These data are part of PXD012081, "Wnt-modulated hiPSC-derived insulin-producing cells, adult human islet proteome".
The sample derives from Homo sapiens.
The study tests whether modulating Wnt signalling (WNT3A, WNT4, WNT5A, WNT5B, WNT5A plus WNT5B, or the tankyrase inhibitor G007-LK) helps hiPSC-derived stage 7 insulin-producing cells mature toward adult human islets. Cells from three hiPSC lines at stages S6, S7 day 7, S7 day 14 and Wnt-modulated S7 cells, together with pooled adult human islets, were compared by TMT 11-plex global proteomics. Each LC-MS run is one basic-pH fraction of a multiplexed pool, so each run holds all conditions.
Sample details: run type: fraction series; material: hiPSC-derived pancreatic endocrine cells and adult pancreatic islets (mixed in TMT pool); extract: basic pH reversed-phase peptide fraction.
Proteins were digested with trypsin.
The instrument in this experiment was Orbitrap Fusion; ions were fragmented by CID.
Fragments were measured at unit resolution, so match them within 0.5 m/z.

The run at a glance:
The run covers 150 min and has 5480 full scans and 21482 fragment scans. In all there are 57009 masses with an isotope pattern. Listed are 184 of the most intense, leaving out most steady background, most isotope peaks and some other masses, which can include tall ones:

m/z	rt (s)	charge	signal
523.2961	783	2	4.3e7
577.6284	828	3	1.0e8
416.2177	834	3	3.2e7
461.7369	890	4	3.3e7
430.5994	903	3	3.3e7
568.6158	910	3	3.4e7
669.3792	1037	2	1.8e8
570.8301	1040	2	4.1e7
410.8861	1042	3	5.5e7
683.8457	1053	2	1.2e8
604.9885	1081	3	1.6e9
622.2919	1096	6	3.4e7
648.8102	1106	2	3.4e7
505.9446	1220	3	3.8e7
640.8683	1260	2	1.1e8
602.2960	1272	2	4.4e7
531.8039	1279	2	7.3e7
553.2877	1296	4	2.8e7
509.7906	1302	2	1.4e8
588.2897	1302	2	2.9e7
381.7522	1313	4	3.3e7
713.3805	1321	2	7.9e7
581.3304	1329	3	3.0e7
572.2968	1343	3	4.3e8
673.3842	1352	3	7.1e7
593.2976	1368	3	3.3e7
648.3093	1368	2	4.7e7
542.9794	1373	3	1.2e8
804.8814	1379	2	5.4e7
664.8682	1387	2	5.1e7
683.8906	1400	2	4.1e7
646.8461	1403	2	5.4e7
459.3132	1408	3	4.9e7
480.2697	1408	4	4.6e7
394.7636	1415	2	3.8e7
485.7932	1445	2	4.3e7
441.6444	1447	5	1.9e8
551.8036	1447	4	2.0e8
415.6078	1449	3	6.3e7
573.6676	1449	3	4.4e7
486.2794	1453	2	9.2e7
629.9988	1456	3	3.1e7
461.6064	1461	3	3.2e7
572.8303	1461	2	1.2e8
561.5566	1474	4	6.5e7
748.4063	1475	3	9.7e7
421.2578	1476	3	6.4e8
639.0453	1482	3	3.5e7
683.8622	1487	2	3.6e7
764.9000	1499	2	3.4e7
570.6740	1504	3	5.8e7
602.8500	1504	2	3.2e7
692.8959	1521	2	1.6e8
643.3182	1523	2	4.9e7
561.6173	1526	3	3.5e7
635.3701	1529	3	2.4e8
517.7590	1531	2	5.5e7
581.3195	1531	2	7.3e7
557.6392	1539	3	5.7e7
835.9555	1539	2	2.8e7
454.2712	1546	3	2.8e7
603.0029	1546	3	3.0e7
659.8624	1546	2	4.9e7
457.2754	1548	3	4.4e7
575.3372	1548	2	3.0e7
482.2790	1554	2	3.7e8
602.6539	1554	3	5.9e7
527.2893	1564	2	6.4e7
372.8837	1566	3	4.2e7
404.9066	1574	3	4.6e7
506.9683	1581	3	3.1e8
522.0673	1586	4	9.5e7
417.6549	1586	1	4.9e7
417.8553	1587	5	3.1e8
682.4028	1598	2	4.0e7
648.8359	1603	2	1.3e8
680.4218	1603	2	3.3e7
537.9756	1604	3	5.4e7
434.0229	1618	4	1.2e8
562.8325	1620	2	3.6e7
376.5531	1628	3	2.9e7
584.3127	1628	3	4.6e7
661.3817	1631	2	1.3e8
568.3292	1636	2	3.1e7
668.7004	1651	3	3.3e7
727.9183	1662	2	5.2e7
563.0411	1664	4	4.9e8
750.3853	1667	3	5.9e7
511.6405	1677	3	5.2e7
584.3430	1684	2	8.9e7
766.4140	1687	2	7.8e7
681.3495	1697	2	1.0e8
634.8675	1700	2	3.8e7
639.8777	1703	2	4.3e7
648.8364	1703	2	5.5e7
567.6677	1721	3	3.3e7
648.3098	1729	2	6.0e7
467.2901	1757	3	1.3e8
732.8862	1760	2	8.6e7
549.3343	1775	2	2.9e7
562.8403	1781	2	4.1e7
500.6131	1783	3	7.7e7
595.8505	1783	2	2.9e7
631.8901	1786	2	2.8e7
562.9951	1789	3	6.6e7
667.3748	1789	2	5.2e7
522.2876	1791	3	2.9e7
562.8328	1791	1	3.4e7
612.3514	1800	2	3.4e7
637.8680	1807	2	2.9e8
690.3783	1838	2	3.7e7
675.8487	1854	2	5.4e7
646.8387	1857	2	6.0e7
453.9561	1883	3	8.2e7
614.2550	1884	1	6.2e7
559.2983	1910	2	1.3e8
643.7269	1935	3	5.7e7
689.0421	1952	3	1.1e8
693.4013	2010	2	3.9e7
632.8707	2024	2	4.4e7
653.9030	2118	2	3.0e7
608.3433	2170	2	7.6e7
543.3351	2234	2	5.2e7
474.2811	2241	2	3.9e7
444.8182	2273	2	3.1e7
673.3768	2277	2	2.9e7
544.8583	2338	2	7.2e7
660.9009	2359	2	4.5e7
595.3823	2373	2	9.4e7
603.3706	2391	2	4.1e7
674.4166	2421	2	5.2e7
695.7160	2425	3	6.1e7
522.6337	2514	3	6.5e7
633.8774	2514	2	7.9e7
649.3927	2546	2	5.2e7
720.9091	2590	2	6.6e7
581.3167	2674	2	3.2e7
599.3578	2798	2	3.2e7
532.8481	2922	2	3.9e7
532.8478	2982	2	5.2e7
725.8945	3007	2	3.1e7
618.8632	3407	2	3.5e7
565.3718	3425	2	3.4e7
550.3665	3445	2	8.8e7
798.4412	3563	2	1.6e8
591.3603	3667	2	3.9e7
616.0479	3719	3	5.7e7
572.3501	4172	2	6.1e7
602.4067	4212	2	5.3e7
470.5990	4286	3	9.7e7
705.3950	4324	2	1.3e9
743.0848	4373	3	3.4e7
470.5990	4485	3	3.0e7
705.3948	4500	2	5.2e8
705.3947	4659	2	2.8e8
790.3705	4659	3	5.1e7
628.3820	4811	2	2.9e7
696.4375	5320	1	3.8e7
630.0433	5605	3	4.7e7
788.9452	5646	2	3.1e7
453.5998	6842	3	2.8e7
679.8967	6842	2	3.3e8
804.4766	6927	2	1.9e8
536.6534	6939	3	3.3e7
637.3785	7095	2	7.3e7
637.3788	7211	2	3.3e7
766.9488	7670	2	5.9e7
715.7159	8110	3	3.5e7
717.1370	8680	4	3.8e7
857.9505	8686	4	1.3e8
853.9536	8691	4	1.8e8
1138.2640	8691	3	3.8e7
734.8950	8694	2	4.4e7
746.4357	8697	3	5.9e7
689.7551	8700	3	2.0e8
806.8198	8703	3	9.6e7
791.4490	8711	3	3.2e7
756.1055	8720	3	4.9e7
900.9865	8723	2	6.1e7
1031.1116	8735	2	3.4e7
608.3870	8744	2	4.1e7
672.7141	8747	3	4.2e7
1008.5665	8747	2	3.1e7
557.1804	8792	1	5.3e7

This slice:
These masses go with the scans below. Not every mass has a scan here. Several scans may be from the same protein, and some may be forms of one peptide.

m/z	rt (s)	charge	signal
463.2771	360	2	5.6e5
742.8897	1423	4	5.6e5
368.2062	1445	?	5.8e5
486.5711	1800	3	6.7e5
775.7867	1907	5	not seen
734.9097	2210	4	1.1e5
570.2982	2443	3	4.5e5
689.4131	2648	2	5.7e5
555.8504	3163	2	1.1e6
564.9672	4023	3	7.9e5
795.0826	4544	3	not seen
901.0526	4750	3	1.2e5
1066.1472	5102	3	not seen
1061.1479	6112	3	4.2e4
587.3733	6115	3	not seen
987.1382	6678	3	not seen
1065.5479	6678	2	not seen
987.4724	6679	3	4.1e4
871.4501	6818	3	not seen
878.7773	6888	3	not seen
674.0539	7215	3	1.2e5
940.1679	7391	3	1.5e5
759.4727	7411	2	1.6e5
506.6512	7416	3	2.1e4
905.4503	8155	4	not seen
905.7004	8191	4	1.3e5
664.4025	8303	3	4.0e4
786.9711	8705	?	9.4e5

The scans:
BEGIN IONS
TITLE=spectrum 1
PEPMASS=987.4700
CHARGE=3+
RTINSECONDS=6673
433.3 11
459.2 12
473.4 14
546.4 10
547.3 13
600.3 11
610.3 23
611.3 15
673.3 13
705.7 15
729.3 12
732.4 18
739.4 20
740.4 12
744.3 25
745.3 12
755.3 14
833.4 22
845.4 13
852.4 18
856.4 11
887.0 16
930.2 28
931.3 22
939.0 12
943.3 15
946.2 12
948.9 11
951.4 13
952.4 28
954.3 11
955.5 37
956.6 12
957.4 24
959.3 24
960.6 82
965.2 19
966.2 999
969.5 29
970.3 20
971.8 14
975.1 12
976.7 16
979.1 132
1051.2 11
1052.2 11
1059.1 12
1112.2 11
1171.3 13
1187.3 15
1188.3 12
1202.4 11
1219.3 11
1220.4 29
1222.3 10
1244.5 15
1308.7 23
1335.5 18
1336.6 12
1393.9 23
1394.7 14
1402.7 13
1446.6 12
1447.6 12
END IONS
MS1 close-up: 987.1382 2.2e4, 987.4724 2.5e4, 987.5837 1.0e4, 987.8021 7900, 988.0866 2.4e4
Proposed sequence: (tmt)-NDITAWQ(deam)EC(cam)VNNSM(ox)AQLEHQAVR, probability 35% or (tmt)-NDITAWQEC(cam)VNNSM(ox)AQLEHQAVR at M+1, probability 25% or (tmt)-N(deam)DITAWQEC(cam)VNNSM(ox)AQLEHQAVR, probability 10%
Interpreted peaks (top candidate):
- 610.3: y5
- 739.4: y6
- 740.4: y6 iso1
- 744.3: b5
- 745.3: b5 iso1
- 955.5: b14²⁺
- 1308.7: b20²⁺
- 1393.9: b22²⁺

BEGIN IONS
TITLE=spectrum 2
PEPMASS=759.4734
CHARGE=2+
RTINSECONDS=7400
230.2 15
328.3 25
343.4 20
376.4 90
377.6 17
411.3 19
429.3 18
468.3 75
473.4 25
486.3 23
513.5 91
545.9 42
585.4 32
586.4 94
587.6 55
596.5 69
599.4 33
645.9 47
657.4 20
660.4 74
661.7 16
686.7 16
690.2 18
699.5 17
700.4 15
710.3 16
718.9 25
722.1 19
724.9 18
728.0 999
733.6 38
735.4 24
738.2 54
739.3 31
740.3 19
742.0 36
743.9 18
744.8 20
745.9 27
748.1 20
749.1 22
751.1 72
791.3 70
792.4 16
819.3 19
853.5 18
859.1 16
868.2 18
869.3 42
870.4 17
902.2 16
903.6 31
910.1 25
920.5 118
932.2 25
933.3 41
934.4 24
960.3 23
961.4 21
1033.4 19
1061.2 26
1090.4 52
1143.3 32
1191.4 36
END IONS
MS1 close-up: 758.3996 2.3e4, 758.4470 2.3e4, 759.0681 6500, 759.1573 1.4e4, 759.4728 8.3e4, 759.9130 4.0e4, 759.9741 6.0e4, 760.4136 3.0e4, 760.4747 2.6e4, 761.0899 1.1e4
Proposed sequence: (tmt)-LLESM(ox)IPIK(tmt), probability 90%
Interpreted peaks:
- 343.4: b1
- 376.4: y1
- 585.4: b3
- 586.4: y3

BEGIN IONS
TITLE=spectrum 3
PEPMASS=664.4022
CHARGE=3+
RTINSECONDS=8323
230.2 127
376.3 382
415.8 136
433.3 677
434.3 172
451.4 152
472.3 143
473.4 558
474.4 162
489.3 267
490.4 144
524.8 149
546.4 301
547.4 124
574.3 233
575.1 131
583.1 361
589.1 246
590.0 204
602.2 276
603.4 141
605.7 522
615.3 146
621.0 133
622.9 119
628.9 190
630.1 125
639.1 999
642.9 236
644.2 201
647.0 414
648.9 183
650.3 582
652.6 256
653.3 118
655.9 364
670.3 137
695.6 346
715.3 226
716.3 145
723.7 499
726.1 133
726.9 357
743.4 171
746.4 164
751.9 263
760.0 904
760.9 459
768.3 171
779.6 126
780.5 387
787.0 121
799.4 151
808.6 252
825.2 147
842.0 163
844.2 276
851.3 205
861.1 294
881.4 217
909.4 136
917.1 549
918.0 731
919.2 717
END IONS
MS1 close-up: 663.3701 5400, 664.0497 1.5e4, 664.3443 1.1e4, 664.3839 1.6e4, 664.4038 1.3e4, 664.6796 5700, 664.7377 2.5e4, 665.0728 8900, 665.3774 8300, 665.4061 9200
Proposed sequence: (tmt)-LEGWEVFAK(tmt)PK(tmt), probability 99%
Interpreted peaks:
- 376.3: y1
- 451.4: y4²⁺
- 472.3: b2 or b6²⁺
- 473.4: y2
- 474.4: y2 iso1
- 524.8: y5²⁺
- 639.1: y7²⁺
- 715.3: b4
- 760.0: b9²⁺
- 808.6: b10²⁺
- 825.2: y10²⁺

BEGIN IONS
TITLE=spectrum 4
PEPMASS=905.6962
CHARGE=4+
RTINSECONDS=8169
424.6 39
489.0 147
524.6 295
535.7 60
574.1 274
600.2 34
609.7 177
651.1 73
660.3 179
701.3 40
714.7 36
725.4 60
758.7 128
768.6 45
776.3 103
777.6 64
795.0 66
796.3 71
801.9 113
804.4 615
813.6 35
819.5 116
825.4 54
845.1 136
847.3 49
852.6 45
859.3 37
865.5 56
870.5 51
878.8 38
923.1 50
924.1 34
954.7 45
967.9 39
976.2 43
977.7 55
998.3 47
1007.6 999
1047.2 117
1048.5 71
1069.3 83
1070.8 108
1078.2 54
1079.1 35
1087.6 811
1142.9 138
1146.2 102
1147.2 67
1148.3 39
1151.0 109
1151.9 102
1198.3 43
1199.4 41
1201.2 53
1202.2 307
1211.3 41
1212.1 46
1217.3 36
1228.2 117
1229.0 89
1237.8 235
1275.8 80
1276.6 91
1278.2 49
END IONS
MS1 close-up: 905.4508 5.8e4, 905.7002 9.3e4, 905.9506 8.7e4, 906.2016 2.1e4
Proposed sequence: (tmt)-EAC(cam)GEAEAVATQ(deam)C(cam)PAPLIHSVEPLTGPVDGGTR, probability 30%
Interpreted peaks:
- 701.3: y7
- 776.3: b5
- 801.9: y23³⁺
- 804.4: b13²⁺
- 847.3: b6
- 859.3: y9
- 923.1: y18²⁺
- 976.2: b7
- 1047.2: b8
- 1069.3: y11
- 1142.9: y22-NH3²⁺ or y22-H2O²⁺
- 1146.2: b9
- 1147.2: b9 iso1
- 1198.3: y12
- 1202.2: y23²⁺
- 1217.3: b10
- 1237.8: y24²⁺
- 1275.8: b22²⁺

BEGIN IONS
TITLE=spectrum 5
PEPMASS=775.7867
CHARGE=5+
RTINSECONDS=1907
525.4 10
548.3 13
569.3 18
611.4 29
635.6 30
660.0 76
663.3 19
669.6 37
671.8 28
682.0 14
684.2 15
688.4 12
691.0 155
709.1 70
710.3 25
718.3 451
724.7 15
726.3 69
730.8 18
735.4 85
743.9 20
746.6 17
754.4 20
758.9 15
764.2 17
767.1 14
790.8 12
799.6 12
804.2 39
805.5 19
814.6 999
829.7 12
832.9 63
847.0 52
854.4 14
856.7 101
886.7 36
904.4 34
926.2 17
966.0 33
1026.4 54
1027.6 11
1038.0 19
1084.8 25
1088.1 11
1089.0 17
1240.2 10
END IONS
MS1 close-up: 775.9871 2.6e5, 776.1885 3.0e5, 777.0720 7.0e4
Proposed sequence: (tmt)-RRPHK(tmt)EEEEEAYYPPAPPPYSETDSQASR, probability 90%
Interpreted peaks:
- 611.4: a3
- 669.6: y12²⁺
- 718.3: y13²⁺
- 814.6: b16³⁺

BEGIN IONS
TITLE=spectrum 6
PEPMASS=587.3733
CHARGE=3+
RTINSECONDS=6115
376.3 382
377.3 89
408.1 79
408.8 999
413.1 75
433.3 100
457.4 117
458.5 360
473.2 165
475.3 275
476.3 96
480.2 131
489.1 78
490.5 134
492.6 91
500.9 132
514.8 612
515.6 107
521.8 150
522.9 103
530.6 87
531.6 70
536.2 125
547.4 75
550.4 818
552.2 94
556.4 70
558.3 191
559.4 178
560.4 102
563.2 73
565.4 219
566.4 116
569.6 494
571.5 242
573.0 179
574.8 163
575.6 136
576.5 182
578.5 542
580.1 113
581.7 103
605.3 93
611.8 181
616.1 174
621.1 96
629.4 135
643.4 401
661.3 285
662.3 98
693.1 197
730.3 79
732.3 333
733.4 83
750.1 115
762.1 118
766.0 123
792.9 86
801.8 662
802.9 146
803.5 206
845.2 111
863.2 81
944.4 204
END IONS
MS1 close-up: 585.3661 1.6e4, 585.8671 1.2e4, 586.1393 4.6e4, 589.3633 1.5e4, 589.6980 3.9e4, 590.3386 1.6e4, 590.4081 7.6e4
Proposed sequence: (tmt)-NK(tmt)DVLAWVK(tmt), probability 99%
Interpreted peaks:
- 376.3: y1
- 377.3: y1 iso1
- 408.8: b3²⁺
- 458.5: b4²⁺
- 473.2: y6²⁺ or y8³⁺
- 475.3: y2
- 476.3: y2 iso1
- 514.8: b5²⁺
- 550.4: b6²⁺
- 643.4: b7²⁺
- 661.3: y3
- 662.3: y3 iso1
- 693.1: b8²⁺
- 732.3: y4
- 733.4: y4 iso1

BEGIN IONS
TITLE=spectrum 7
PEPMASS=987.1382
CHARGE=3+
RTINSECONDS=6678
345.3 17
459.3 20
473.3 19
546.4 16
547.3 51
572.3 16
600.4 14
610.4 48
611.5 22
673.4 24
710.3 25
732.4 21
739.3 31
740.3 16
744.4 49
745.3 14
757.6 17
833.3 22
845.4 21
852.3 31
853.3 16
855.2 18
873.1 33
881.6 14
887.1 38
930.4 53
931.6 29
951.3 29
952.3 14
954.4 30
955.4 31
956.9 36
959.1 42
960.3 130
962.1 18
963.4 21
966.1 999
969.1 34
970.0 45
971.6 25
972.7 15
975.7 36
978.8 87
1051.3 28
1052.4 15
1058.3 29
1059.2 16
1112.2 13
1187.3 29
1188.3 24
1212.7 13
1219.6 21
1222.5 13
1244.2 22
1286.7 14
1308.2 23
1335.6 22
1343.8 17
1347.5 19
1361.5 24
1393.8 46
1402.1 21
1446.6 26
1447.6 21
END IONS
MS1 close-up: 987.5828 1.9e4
Proposed sequence: (tmt)-NDITAWQEC(cam)VNNSM(ox)AQLEHQAVR, probability 99%
Interpreted peaks:
- 610.4: y5
- 611.5: y5 iso1
- 673.4: b4
- 739.3: y6
- 740.3: y6 iso1
- 744.4: b5
- 745.3: b5 iso1
- 852.3: y7
- 853.3: y7 iso1
- 887.1: y15²⁺
- 930.4: b6
- 931.6: b6 iso1
- 951.3: y16²⁺
- 963.4: y8-NH3
- 1051.3: y9
- 1052.4: y9 iso1
- 1244.2: b19²⁺
- 1308.2: b20²⁺
- 1446.6: b10
- 1447.6: b10 iso1

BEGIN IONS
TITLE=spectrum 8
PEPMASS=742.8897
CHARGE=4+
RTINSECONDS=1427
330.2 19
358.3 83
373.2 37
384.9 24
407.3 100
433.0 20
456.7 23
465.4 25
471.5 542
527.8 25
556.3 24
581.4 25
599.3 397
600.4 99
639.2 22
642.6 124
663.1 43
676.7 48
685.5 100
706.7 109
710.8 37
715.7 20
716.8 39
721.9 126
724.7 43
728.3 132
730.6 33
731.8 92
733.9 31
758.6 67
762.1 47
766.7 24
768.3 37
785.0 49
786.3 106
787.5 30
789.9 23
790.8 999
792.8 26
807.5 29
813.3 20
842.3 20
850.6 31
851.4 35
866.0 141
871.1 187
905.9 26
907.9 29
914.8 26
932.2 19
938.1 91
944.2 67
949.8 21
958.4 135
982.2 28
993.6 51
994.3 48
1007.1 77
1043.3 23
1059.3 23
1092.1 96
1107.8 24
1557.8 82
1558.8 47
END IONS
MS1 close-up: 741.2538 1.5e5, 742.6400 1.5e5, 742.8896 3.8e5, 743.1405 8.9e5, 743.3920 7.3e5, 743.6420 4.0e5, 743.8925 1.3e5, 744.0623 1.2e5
Proposed sequence: (tmt)-QPTETPVASQSSDK(tmt)PSRDPETPR, probability 99%
Interpreted peaks:
- 330.2: a1
- 358.3: b1
- 373.2: y3
- 556.3: b3
- 581.4: y5-H2O
- 599.3: y5
- 600.4: y5 iso1
- 685.5: b4
- 706.7: y10²⁺
- 721.9: b12²⁺
- 786.3: b5
- 790.8: b18³⁺
- 807.5: y12²⁺
- 871.1: y22³⁺
- 958.4: b14²⁺ or y15²⁺
- 994.3: y16²⁺
- 1092.1: y18²⁺
- 1557.8: b13
- 1558.8: b13 iso1

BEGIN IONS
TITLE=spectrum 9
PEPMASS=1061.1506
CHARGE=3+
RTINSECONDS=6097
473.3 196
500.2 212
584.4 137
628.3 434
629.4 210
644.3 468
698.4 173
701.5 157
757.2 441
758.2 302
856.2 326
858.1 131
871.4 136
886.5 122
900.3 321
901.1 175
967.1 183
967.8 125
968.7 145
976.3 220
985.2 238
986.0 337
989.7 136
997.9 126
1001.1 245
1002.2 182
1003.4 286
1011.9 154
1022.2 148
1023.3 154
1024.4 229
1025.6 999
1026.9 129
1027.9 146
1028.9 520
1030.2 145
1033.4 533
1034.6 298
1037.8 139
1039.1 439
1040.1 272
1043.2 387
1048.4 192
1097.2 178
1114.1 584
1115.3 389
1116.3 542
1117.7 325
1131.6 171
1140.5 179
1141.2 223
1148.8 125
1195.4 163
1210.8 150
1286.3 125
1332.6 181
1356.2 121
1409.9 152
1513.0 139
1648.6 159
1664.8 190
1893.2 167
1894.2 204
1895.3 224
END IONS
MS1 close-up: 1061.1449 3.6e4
Proposed sequence: (tmt)-QILNSDTIGC(cam)C(cam)GDDN(deam)GLMEVEGAHTSR at M+2, probability 85%
Interpreted peaks:
- 500.2: y4
- 628.3: y6
- 629.4: y6 iso1
- 698.4: b4
- 701.5: y13²⁺
- 757.2: y7
- 856.2: y8
- 900.3: b6
- 901.1: b6 iso1
- 976.3: b16²⁺
- 985.2: y9
- 1023.3: b17-H2O²⁺
- 1024.4: y19-H2O²⁺
- 1033.4: y19²⁺
- 1116.3: y10
- 1140.5: y21²⁺
- 1286.3: y12

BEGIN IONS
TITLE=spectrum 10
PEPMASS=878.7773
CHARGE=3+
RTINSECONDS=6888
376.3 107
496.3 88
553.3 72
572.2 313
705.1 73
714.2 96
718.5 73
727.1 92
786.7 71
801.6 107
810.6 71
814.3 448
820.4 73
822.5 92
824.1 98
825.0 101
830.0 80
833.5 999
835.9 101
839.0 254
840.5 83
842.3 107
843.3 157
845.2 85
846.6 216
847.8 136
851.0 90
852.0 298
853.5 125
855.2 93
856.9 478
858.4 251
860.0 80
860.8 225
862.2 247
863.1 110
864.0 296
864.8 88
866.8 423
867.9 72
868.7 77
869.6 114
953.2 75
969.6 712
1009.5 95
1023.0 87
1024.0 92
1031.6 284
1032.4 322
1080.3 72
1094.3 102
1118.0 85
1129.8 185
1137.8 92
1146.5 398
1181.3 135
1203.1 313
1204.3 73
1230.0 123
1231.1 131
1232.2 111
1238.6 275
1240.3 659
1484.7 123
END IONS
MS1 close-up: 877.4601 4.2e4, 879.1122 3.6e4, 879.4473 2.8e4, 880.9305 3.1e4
Proposed sequence: (tmt)-IGGDAATTVNNSTPDFGFGGQK(tmt) with a sodium ion in place of a proton (+21.982 Da) (unlocalised), probability 90%
Interpreted peaks:
- 376.3: y1
- 572.2: b4
- 714.2: b6
- 801.6: y13-H2O²⁺
- 810.6: y13²⁺
- 822.5: y6
- 833.5: b15²⁺
- 851.0: y14-H2O²⁺
- 860.0: y14²⁺
- 969.6: y7
- 1009.5: b18²⁺
- 1023.0: y18-H2O²⁺
- 1032.4: y18²⁺
- 1118.0: y20²⁺
- 1129.8: b21²⁺ or b10
- 1146.5: y21²⁺

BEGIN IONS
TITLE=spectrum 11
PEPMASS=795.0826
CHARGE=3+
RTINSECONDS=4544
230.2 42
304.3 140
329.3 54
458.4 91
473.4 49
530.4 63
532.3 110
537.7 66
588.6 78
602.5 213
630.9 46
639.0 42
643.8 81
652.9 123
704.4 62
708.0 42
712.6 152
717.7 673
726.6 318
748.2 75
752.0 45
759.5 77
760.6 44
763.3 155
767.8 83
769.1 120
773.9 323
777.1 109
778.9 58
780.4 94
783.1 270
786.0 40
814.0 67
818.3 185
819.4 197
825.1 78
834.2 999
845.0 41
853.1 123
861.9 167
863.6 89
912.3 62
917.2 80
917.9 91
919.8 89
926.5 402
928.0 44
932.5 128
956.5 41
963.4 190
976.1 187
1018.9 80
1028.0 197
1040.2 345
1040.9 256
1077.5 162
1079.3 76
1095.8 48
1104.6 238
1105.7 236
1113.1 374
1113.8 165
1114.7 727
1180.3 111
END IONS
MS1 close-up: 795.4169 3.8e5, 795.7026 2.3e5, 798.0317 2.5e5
Proposed sequence: (tmt)-VESGDK(tmt)ETFIASEVEER, probability 99%
Interpreted peaks:
- 304.3: y2
- 329.3: b1
- 458.4: b2
- 532.3: y4
- 602.5: b4 or b7²⁺
- 652.9: b8²⁺
- 717.7: b9-H2O²⁺ or b5
- 726.6: b9²⁺
- 783.1: b10²⁺
- 819.4: y7
- 825.1: y12-H2O²⁺
- 834.2: y12²⁺
- 853.1: b12-H2O²⁺
- 861.9: b12²⁺
- 917.9: b13-H2O²⁺
- 926.5: b13²⁺
- 932.5: y8
- 976.1: b14²⁺
- 1028.0: y16²⁺
- 1040.9: b15²⁺

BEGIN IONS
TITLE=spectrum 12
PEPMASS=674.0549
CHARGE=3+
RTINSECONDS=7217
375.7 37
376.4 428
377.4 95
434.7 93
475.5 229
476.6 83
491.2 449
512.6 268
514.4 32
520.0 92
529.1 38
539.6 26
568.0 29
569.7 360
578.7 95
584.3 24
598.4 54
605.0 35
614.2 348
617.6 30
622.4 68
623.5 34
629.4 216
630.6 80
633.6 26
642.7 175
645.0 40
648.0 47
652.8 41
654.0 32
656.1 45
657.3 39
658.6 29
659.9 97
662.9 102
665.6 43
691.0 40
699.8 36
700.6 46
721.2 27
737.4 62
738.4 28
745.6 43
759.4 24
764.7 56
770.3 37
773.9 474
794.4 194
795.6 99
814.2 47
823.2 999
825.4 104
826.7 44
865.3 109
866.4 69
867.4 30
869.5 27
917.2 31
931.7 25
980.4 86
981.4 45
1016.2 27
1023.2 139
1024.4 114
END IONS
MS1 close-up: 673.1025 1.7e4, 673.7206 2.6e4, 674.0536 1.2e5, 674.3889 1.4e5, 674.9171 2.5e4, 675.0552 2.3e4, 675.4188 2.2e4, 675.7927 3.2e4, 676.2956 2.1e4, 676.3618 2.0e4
Proposed sequence: (tmt)-QASLPVSGSVAGDFVK(tmt), probability 99%
Interpreted peaks:
- 376.4: y1
- 377.4: y1 iso1
- 475.5: y2
- 476.6: y2 iso1
- 520.0: b9-H2O²⁺
- 578.7: b10²⁺
- 598.4: y10²⁺
- 614.2: b11²⁺
- 622.4: y3
- 623.5: y3 iso1
- 629.4: b4
- 630.6: b4 iso1
- 642.7: b12²⁺
- 648.0: y11²⁺
- 737.4: y4
- 738.4: y4 iso1
- 773.9: b14²⁺
- 794.4: y5
- 795.6: y5 iso1
- 823.2: b15²⁺
- 825.4: b6
- 865.3: y6
- 866.4: y6 iso1

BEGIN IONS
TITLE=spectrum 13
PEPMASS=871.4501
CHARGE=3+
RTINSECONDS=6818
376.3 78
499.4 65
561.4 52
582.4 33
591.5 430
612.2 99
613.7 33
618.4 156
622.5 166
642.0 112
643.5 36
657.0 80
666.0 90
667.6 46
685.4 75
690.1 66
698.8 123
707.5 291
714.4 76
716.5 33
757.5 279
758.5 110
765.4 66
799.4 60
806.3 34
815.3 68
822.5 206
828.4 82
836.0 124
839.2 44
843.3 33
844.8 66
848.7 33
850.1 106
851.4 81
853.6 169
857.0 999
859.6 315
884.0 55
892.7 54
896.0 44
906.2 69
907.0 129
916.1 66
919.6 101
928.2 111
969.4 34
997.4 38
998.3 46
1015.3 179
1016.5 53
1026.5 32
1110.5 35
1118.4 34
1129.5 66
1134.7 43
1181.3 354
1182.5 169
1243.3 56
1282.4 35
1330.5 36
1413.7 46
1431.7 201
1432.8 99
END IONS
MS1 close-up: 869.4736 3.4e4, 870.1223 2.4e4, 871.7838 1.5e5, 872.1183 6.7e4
Compared with scan 10, the neutral mass is about 21.98 Da lighter. Recurring here: scan 10's b6, y1 and y7. Moved by the same mass, divided by the ion's charge: scan 10's y13²⁺ to 799.4.
Proposed sequence: (tmt)-IGGDAATTVNNSTPDFGFGGQK(tmt), probability 99%
Interpreted peaks:
- 376.3: y1
- 561.4: y3
- 591.5: y9²⁺
- 618.4: y4
- 622.5: b11²⁺
- 642.0: y10²⁺
- 643.5: b5
- 657.0: b12-H2O²⁺
- 666.0: b12²⁺
- 685.4: y11²⁺
- 707.5: b13-H2O²⁺
- 714.4: b6
- 716.5: b13²⁺
- 765.4: y5
- 799.4: y13²⁺
- 815.3: b7
- 822.5: y6 or b15²⁺
- 896.0: b16²⁺
- 969.4: y7
- 1015.3: b9
- 1026.5: b19²⁺
- 1129.5: b10
- 1181.3: y9
- 1182.5: y9 iso1
- 1330.5: b12
- 1413.7: b13-H2O
- 1431.7: b13
- 1432.8: b13 iso1

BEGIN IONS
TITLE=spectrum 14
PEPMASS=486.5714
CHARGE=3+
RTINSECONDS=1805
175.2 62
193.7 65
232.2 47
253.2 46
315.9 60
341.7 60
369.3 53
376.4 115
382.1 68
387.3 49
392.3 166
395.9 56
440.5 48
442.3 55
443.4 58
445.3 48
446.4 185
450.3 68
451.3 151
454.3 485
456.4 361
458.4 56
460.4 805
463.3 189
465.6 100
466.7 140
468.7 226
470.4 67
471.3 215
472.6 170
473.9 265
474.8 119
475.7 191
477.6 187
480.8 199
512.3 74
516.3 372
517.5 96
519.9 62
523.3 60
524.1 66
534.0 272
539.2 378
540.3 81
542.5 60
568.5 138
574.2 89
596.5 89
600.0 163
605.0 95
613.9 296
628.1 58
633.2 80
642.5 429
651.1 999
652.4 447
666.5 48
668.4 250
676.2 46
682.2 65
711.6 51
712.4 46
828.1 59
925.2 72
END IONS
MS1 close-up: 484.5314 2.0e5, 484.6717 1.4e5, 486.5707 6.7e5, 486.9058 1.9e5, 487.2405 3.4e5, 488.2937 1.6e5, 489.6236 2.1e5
Proposed sequence: (tmt)-RFPC(cam)EFC(cam)GR, probability 99%
Interpreted peaks:
- 175.2: y1
- 193.7: b1²⁺
- 232.2: y2
- 315.9: b3²⁺
- 392.3: y3
- 395.9: b4²⁺
- 451.3: b5-H2O²⁺
- 454.3: y7-H2O²⁺
- 460.4: b5²⁺
- 463.3: y7²⁺
- 480.8: prec-H2O³⁺
- 516.3: b2-NH3
- 517.5: b2-NH3 iso1
- 534.0: b6²⁺
- 539.2: y4
- 540.3: y4 iso1
- 605.0: b7-H2O²⁺
- 613.9: b7²⁺
- 642.5: b8²⁺
- 668.4: y5

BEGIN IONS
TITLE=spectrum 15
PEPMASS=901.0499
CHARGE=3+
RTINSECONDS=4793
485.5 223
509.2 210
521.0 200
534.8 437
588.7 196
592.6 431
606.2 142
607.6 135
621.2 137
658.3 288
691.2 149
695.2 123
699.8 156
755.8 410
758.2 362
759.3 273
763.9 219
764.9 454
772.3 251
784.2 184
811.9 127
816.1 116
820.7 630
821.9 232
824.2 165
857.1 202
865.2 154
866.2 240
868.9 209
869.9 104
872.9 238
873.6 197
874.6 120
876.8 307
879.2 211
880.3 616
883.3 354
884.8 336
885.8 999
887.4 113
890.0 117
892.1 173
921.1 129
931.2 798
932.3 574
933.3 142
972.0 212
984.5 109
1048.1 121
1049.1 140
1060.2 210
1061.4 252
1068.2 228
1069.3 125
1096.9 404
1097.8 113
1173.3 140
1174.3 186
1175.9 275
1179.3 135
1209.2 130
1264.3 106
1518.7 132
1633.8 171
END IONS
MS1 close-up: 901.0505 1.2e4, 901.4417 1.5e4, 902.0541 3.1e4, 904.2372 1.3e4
Proposed sequence: (tmt)-DGPPVENEMFFC(cam)QHC(cam)DYGNR, probability 90%
Interpreted peaks:
- 509.2: y4
- 588.7: y13³⁺
- 606.2: y5-H2O
- 695.2: b5
- 784.2: y6
- 1096.9: b16²⁺
- 1179.3: y19²⁺
- 1209.2: y9
- 1264.3: b19²⁺

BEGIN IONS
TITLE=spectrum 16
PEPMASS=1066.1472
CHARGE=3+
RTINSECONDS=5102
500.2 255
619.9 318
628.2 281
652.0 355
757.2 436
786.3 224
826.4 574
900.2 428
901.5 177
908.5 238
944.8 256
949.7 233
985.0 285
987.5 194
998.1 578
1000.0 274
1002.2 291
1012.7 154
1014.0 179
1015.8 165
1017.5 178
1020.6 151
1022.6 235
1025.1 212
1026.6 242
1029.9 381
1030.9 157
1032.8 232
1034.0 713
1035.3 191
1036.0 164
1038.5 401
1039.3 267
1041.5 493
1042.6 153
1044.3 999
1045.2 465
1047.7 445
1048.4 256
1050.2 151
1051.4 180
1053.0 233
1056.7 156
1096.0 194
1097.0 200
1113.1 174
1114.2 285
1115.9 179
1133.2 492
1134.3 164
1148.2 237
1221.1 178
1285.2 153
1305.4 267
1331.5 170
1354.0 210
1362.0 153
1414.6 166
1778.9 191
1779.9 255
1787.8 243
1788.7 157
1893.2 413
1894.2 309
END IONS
Proposed sequence: (tmt)-QILNSDTIGC(cam)C(cam)GDDN(deam)GLM(ox)EVEGAHTSR at M+1, probability 30%
Interpreted peaks:
- 500.2: y4
- 628.2: y6
- 652.0: y12²⁺
- 757.2: y7
- 900.2: b6
- 1012.7: y18²⁺
- 1041.5: y19²⁺
- 1097.0: b18-H2O²⁺
- 1114.2: y10-H2O or b8
- 1148.2: y21²⁺
- 1331.5: b10
- 1354.0: y25-H2O²⁺

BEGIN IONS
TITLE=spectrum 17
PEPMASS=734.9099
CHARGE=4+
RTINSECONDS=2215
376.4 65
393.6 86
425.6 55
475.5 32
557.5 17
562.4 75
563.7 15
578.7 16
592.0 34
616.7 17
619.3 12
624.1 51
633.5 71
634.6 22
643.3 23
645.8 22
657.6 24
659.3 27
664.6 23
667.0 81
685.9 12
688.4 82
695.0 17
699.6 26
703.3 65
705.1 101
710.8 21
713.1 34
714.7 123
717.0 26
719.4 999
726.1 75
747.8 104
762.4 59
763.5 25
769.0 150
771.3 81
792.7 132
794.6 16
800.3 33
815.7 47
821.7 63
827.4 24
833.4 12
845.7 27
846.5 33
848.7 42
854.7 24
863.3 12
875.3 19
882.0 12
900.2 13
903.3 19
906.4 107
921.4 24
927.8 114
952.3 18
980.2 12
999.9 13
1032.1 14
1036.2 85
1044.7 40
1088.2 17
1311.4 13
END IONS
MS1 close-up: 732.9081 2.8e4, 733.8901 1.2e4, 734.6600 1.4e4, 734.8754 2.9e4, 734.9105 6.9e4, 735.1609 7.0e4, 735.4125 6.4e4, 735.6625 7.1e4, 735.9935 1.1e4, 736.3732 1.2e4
Proposed sequence: (tmt)-M(ox)K(tmt)DQGPDK(tmt)ENSGAIEASVK(tmt), probability 99%
Interpreted peaks:
- 376.4: y1
- 475.5: y2
- 562.4: y3
- 624.1: b7²⁺
- 633.5: y4
- 634.6: y4 iso1
- 688.4: b13³⁺
- 762.4: y5
- 763.5: y5 iso1
- 769.0: b15³⁺
- 792.7: b16³⁺
- 1044.7: y16²⁺

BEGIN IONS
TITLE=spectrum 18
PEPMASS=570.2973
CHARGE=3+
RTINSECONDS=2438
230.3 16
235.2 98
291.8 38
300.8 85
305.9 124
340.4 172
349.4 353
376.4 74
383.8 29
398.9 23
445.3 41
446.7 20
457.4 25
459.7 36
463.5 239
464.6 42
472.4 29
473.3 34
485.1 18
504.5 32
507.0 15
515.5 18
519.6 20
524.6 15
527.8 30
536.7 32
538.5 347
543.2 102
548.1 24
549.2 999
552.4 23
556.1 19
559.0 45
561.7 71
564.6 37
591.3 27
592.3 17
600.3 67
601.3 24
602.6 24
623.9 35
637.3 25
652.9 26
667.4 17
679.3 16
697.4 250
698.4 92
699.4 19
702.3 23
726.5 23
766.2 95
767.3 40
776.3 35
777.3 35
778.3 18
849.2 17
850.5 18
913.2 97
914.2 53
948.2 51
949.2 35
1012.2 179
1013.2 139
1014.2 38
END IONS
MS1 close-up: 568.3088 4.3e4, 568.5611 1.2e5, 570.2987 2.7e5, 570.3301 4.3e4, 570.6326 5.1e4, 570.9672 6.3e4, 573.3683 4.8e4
Proposed sequence: (tmt)-M(ox)MEEFVPHSK(tmt), probability 50% or (tmt)-MM(ox)EEFVPHSK(tmt), probability 50%
Same sequence; the site is what is uncertain.
Interpreted peaks (top candidate):
- 300.8: y3²⁺
- 349.4: y4²⁺
- 376.4: y1
- 398.9: y5²⁺
- 463.5: y2 or y6-H2O²⁺
- 472.4: y6²⁺
- 536.7: y7²⁺
- 600.3: y3
- 623.9: b8²⁺
- 637.3: b3
- 697.4: y4
- 698.4: y4 iso1
- 766.2: b4
- 767.3: b4 iso1
- 913.2: b5
- 914.2: b5 iso1
- 1012.2: b6
- 1013.2: b6 iso1

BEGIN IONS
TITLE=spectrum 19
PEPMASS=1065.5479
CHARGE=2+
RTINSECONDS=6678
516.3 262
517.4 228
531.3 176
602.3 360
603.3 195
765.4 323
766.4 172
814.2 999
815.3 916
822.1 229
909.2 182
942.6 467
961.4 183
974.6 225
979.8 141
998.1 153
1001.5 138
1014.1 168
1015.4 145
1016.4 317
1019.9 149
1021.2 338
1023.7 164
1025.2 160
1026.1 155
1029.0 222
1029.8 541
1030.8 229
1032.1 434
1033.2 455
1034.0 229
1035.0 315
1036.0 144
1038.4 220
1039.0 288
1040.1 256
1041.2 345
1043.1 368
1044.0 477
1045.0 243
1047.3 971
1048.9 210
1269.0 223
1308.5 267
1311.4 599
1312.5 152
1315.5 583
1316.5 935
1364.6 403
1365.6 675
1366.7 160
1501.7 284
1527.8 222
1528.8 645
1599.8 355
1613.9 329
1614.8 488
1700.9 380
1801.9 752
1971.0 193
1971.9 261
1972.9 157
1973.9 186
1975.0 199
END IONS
Proposed sequence: (tmt)-VTTAYGSYQDAN(deam)IPFPR, probability 65% or (tmt)-VTTAYGSYQ(deam)DANIPFPR, probability 15%
Interpreted peaks (top candidate):
- 516.3: y4
- 531.3: b3
- 602.3: b4
- 765.4: b5
- 766.4: b5 iso1
- 909.2: b7
- 1308.5: y11
- 1315.5: b10
- 1365.6: y12
- 1366.7: y12 iso1
- 1501.7: b12
- 1528.8: y13
- 1599.8: y14
- 1614.8: b13
- 1700.9: y15
- 1801.9: y16

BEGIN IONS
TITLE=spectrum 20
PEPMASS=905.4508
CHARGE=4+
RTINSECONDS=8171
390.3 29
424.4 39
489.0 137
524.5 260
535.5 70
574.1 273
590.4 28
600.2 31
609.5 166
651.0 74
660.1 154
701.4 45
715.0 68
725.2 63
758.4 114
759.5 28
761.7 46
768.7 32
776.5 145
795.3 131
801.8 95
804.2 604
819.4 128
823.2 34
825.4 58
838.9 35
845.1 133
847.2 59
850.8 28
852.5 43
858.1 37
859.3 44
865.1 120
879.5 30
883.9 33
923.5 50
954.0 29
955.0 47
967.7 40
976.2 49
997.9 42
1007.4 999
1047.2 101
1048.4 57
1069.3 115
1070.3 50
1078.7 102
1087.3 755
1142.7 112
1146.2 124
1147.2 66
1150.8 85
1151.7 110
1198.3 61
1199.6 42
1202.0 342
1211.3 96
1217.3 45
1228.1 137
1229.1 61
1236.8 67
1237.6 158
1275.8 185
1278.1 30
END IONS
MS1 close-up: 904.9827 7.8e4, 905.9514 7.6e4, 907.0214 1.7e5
Proposed sequence: (tmt)-EAC(cam)GEAEAVATQC(cam)PAPLIHSVEPLTGPVDGGTR, probability 99%
Interpreted peaks:
- 758.4: y8
- 759.5: y8 iso1
- 847.2: b6
- 859.3: y9
- 976.2: b7
- 1007.4: y20²⁺
- 1047.2: b8
- 1048.4: b8 iso1
- 1069.3: y11
- 1070.3: y11 iso1
- 1087.3: y21²⁺
- 1146.2: b9
- 1147.2: b9 iso1
- 1150.8: y22²⁺
- 1198.3: y12
- 1202.0: y23²⁺ or b21-H2O²⁺
- 1211.3: b21²⁺
- 1217.3: b10
- 1228.1: y24-H2O²⁺
- 1237.6: y24²⁺
- 1275.8: b22²⁺

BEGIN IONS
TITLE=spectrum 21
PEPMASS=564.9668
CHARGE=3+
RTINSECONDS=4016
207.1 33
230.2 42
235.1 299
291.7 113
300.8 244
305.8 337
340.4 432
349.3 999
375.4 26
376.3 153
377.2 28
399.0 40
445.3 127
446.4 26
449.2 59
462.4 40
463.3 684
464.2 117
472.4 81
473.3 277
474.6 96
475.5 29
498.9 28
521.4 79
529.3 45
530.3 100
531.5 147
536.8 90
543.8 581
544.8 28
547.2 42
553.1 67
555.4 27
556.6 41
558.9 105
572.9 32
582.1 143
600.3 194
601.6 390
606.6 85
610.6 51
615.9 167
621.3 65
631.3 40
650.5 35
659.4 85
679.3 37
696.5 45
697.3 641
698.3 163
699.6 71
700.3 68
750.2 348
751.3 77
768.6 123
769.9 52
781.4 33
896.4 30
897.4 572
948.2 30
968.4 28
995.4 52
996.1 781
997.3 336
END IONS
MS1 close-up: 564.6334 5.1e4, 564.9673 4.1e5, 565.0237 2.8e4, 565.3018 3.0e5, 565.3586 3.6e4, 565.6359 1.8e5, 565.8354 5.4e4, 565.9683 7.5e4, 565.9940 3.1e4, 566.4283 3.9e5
Proposed sequence: (tmt)-MMEEFVPHSK(tmt), probability 99%
Interpreted peaks:
- 300.8: y3²⁺
- 349.3: y4²⁺
- 376.3: y1
- 377.2: y1 iso1
- 399.0: y5²⁺
- 445.3: y2-H2O or y9³⁺
- 449.2: b5²⁺
- 463.3: y2
- 472.4: y6²⁺
- 498.9: b6²⁺
- 536.8: y7²⁺
- 547.2: b7²⁺
- 558.9: prec-H2O³⁺
- 600.3: y3
- 601.6: y8²⁺
- 615.9: b8²⁺
- 621.3: b3
- 659.4: b9²⁺
- 679.3: y4-H2O
- 697.3: y4
- 698.3: y4 iso1
- 750.2: b4
- 751.3: b4 iso1
- 897.4: b5

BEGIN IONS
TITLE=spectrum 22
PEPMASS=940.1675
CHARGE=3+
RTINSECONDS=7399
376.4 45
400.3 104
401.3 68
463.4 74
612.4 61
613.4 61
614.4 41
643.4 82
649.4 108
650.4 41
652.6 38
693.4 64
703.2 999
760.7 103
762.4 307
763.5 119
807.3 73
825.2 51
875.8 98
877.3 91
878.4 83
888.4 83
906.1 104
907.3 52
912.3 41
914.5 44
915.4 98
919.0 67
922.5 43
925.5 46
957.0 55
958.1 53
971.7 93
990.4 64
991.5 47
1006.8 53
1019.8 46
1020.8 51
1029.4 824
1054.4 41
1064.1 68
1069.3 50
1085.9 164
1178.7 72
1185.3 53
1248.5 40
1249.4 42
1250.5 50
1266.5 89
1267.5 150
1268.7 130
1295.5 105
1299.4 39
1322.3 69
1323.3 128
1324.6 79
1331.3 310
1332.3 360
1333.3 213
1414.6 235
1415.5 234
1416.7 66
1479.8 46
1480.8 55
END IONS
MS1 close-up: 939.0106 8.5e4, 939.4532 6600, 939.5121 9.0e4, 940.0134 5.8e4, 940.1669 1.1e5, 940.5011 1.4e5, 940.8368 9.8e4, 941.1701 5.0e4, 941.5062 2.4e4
Proposed sequence: (tmt)-GYNENVYTEDGK(tmt)LDIWSK(tmt), probability 99%
Interpreted peaks:
- 376.4: y1
- 649.4: y3
- 693.4: b4
- 703.2: y8²⁺ or y14-H2O³⁺
- 760.7: y9²⁺
- 762.4: y4
- 763.5: y4 iso1
- 807.3: b5
- 875.8: y11²⁺
- 877.3: y5
- 888.4: b6-H2O
- 906.1: b12-H2O²⁺
- 915.4: b12²⁺
- 957.0: y12²⁺
- 971.7: b13²⁺
- 1029.4: b14²⁺
- 1064.1: y14²⁺
- 1085.9: b15²⁺
- 1178.7: b16²⁺
- 1266.5: y17²⁺
- 1299.4: b9
- 1414.6: b10
- 1415.5: b10 iso1

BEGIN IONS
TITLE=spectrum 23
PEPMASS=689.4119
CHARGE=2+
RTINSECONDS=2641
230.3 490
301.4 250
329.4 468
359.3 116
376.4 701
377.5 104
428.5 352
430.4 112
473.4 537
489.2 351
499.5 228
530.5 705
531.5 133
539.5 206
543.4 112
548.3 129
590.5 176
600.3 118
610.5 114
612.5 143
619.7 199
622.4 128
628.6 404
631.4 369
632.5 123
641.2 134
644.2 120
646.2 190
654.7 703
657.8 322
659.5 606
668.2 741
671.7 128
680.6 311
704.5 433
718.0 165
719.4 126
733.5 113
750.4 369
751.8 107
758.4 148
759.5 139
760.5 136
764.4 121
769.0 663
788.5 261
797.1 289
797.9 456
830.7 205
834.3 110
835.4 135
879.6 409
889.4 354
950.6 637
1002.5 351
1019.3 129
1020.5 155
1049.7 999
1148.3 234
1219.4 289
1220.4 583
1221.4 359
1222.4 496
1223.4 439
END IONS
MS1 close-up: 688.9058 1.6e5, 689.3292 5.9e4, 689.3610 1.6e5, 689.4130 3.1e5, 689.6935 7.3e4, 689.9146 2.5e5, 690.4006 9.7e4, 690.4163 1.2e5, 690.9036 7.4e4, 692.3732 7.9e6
Proposed sequence: (tmt)-VVAEC(cam)TLK(tmt), probability 99%
Interpreted peaks:
- 301.4: a1
- 329.4: b1
- 359.3: y1-NH3
- 376.4: y1
- 377.5: y1 iso1
- 428.5: b2
- 489.2: y2
- 499.5: b3
- 590.5: y3
- 610.5: b4-H2O
- 628.6: b4
- 680.6: prec-H2O²⁺
- 733.5: y4-NH3
- 750.4: y4
- 788.5: b5
- 879.6: y5
- 889.4: b6
- 950.6: y6
- 1002.5: b7
- 1049.7: y7

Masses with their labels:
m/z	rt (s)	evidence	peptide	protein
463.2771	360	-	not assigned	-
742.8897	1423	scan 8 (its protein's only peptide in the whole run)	(tmt)-QPTETPVASQSSDK(tmt)PSRDPETPR	CDCA3 (rests on one peptide)
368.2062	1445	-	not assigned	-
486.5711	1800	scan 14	(tmt)-RFPC(cam)EFC(cam)GR	ZNF462
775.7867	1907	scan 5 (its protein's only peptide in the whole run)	(tmt)-RRPHK(tmt)EEEEEAYYPPAPPPYSETDSQASR	LSR (rests on one peptide)
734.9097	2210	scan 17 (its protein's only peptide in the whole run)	(tmt)-M(ox)K(tmt)DQGPDK(tmt)ENSGAIEASVK(tmt)	VIRMA (rests on one peptide)
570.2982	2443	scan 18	(tmt)-M(ox)MEEFVPHSK(tmt) (site uncertain)	NCKAP1
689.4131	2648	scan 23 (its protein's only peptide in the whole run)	(tmt)-VVAEC(cam)TLK(tmt)	LEF1 (or a close relative) (rests on one peptide)
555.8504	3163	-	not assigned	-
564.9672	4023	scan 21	(tmt)-MMEEFVPHSK(tmt)	NCKAP1
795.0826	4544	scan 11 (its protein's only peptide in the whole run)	(tmt)-VESGDK(tmt)ETFIASEVEER	KDM6B (rests on one peptide)
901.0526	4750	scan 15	(tmt)-DGPPVENEMFFC(cam)QHC(cam)DYGNR	ZNF462
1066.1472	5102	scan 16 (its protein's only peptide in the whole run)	(tmt)-QILNSDTIGC(cam)C(cam)GDDN(deam)GLM(ox)EVEGAHTSR at M+1 (only a guess)	VIRMA, if the peptide is right (rests on one peptide)
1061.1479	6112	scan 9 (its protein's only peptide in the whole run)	(tmt)-QILNSDTIGC(cam)C(cam)GDDN(deam)GLMEVEGAHTSR at M+2	VIRMA (rests on one peptide)
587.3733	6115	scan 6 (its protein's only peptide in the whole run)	(tmt)-NK(tmt)DVLAWVK(tmt)	HAPSTR1 (rests on one peptide)
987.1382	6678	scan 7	(tmt)-NDITAWQEC(cam)VNNSM(ox)AQLEHQAVR	BCAS2
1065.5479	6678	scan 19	(tmt)-VTTAYGSYQDAN(deam)IPFPR (uncertain)	WDR59, if the peptide is right
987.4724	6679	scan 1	(tmt)-NDITAWQ(deam)EC(cam)VNNSM(ox)AQLEHQAVR (only a guess)	BCAS2, if the peptide is right
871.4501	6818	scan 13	(tmt)-IGGDAATTVNNSTPDFGFGGQK(tmt)	KHSRP
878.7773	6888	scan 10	(tmt)-IGGDAATTVNNSTPDFGFGGQK(tmt) with a sodium ion in place of a proton (+21.982 Da); the site is not settled	KHSRP
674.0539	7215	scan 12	(tmt)-QASLPVSGSVAGDFVK(tmt)	WNK2
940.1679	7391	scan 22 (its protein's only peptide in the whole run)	(tmt)-GYNENVYTEDGK(tmt)LDIWSK(tmt)	MED27 (rests on one peptide)
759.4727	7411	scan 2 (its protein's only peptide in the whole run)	(tmt)-LLESM(ox)IPIK(tmt)	YIPF3 (rests on one peptide)
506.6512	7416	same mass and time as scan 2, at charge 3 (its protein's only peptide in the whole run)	(tmt)-LLESM(ox)IPIK(tmt)	YIPF3 (rests on one peptide)
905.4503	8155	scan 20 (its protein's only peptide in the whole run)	(tmt)-EAC(cam)GEAEAVATQC(cam)PAPLIHSVEPLTGPVDGGTR	PLXNB1 (rests on one peptide)
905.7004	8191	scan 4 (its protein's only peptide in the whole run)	(tmt)-EAC(cam)GEAEAVATQ(deam)C(cam)PAPLIHSVEPLTGPVDGGTR (only a guess)	PLXNB1, if the peptide is right (rests on one peptide)
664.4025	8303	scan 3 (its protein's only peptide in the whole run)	(tmt)-LEGWEVFAK(tmt)PK(tmt)	NDUFA11 (rests on one peptide)
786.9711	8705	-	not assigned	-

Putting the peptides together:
- Scans 9 and 17: 2 peptides of Protein virilizer homolog (VIRMA, Q69YN4). These scans cover residues 366-384 and 1403-1429 of its 1812 residues. Scan 16 may belong here too.
- Scans 14 and 15: 2 peptides of Zinc finger protein 462 (ZNF462, Q96JM2). These scans cover residues 1184-1203 and 2413-2421 of its 2506 residues.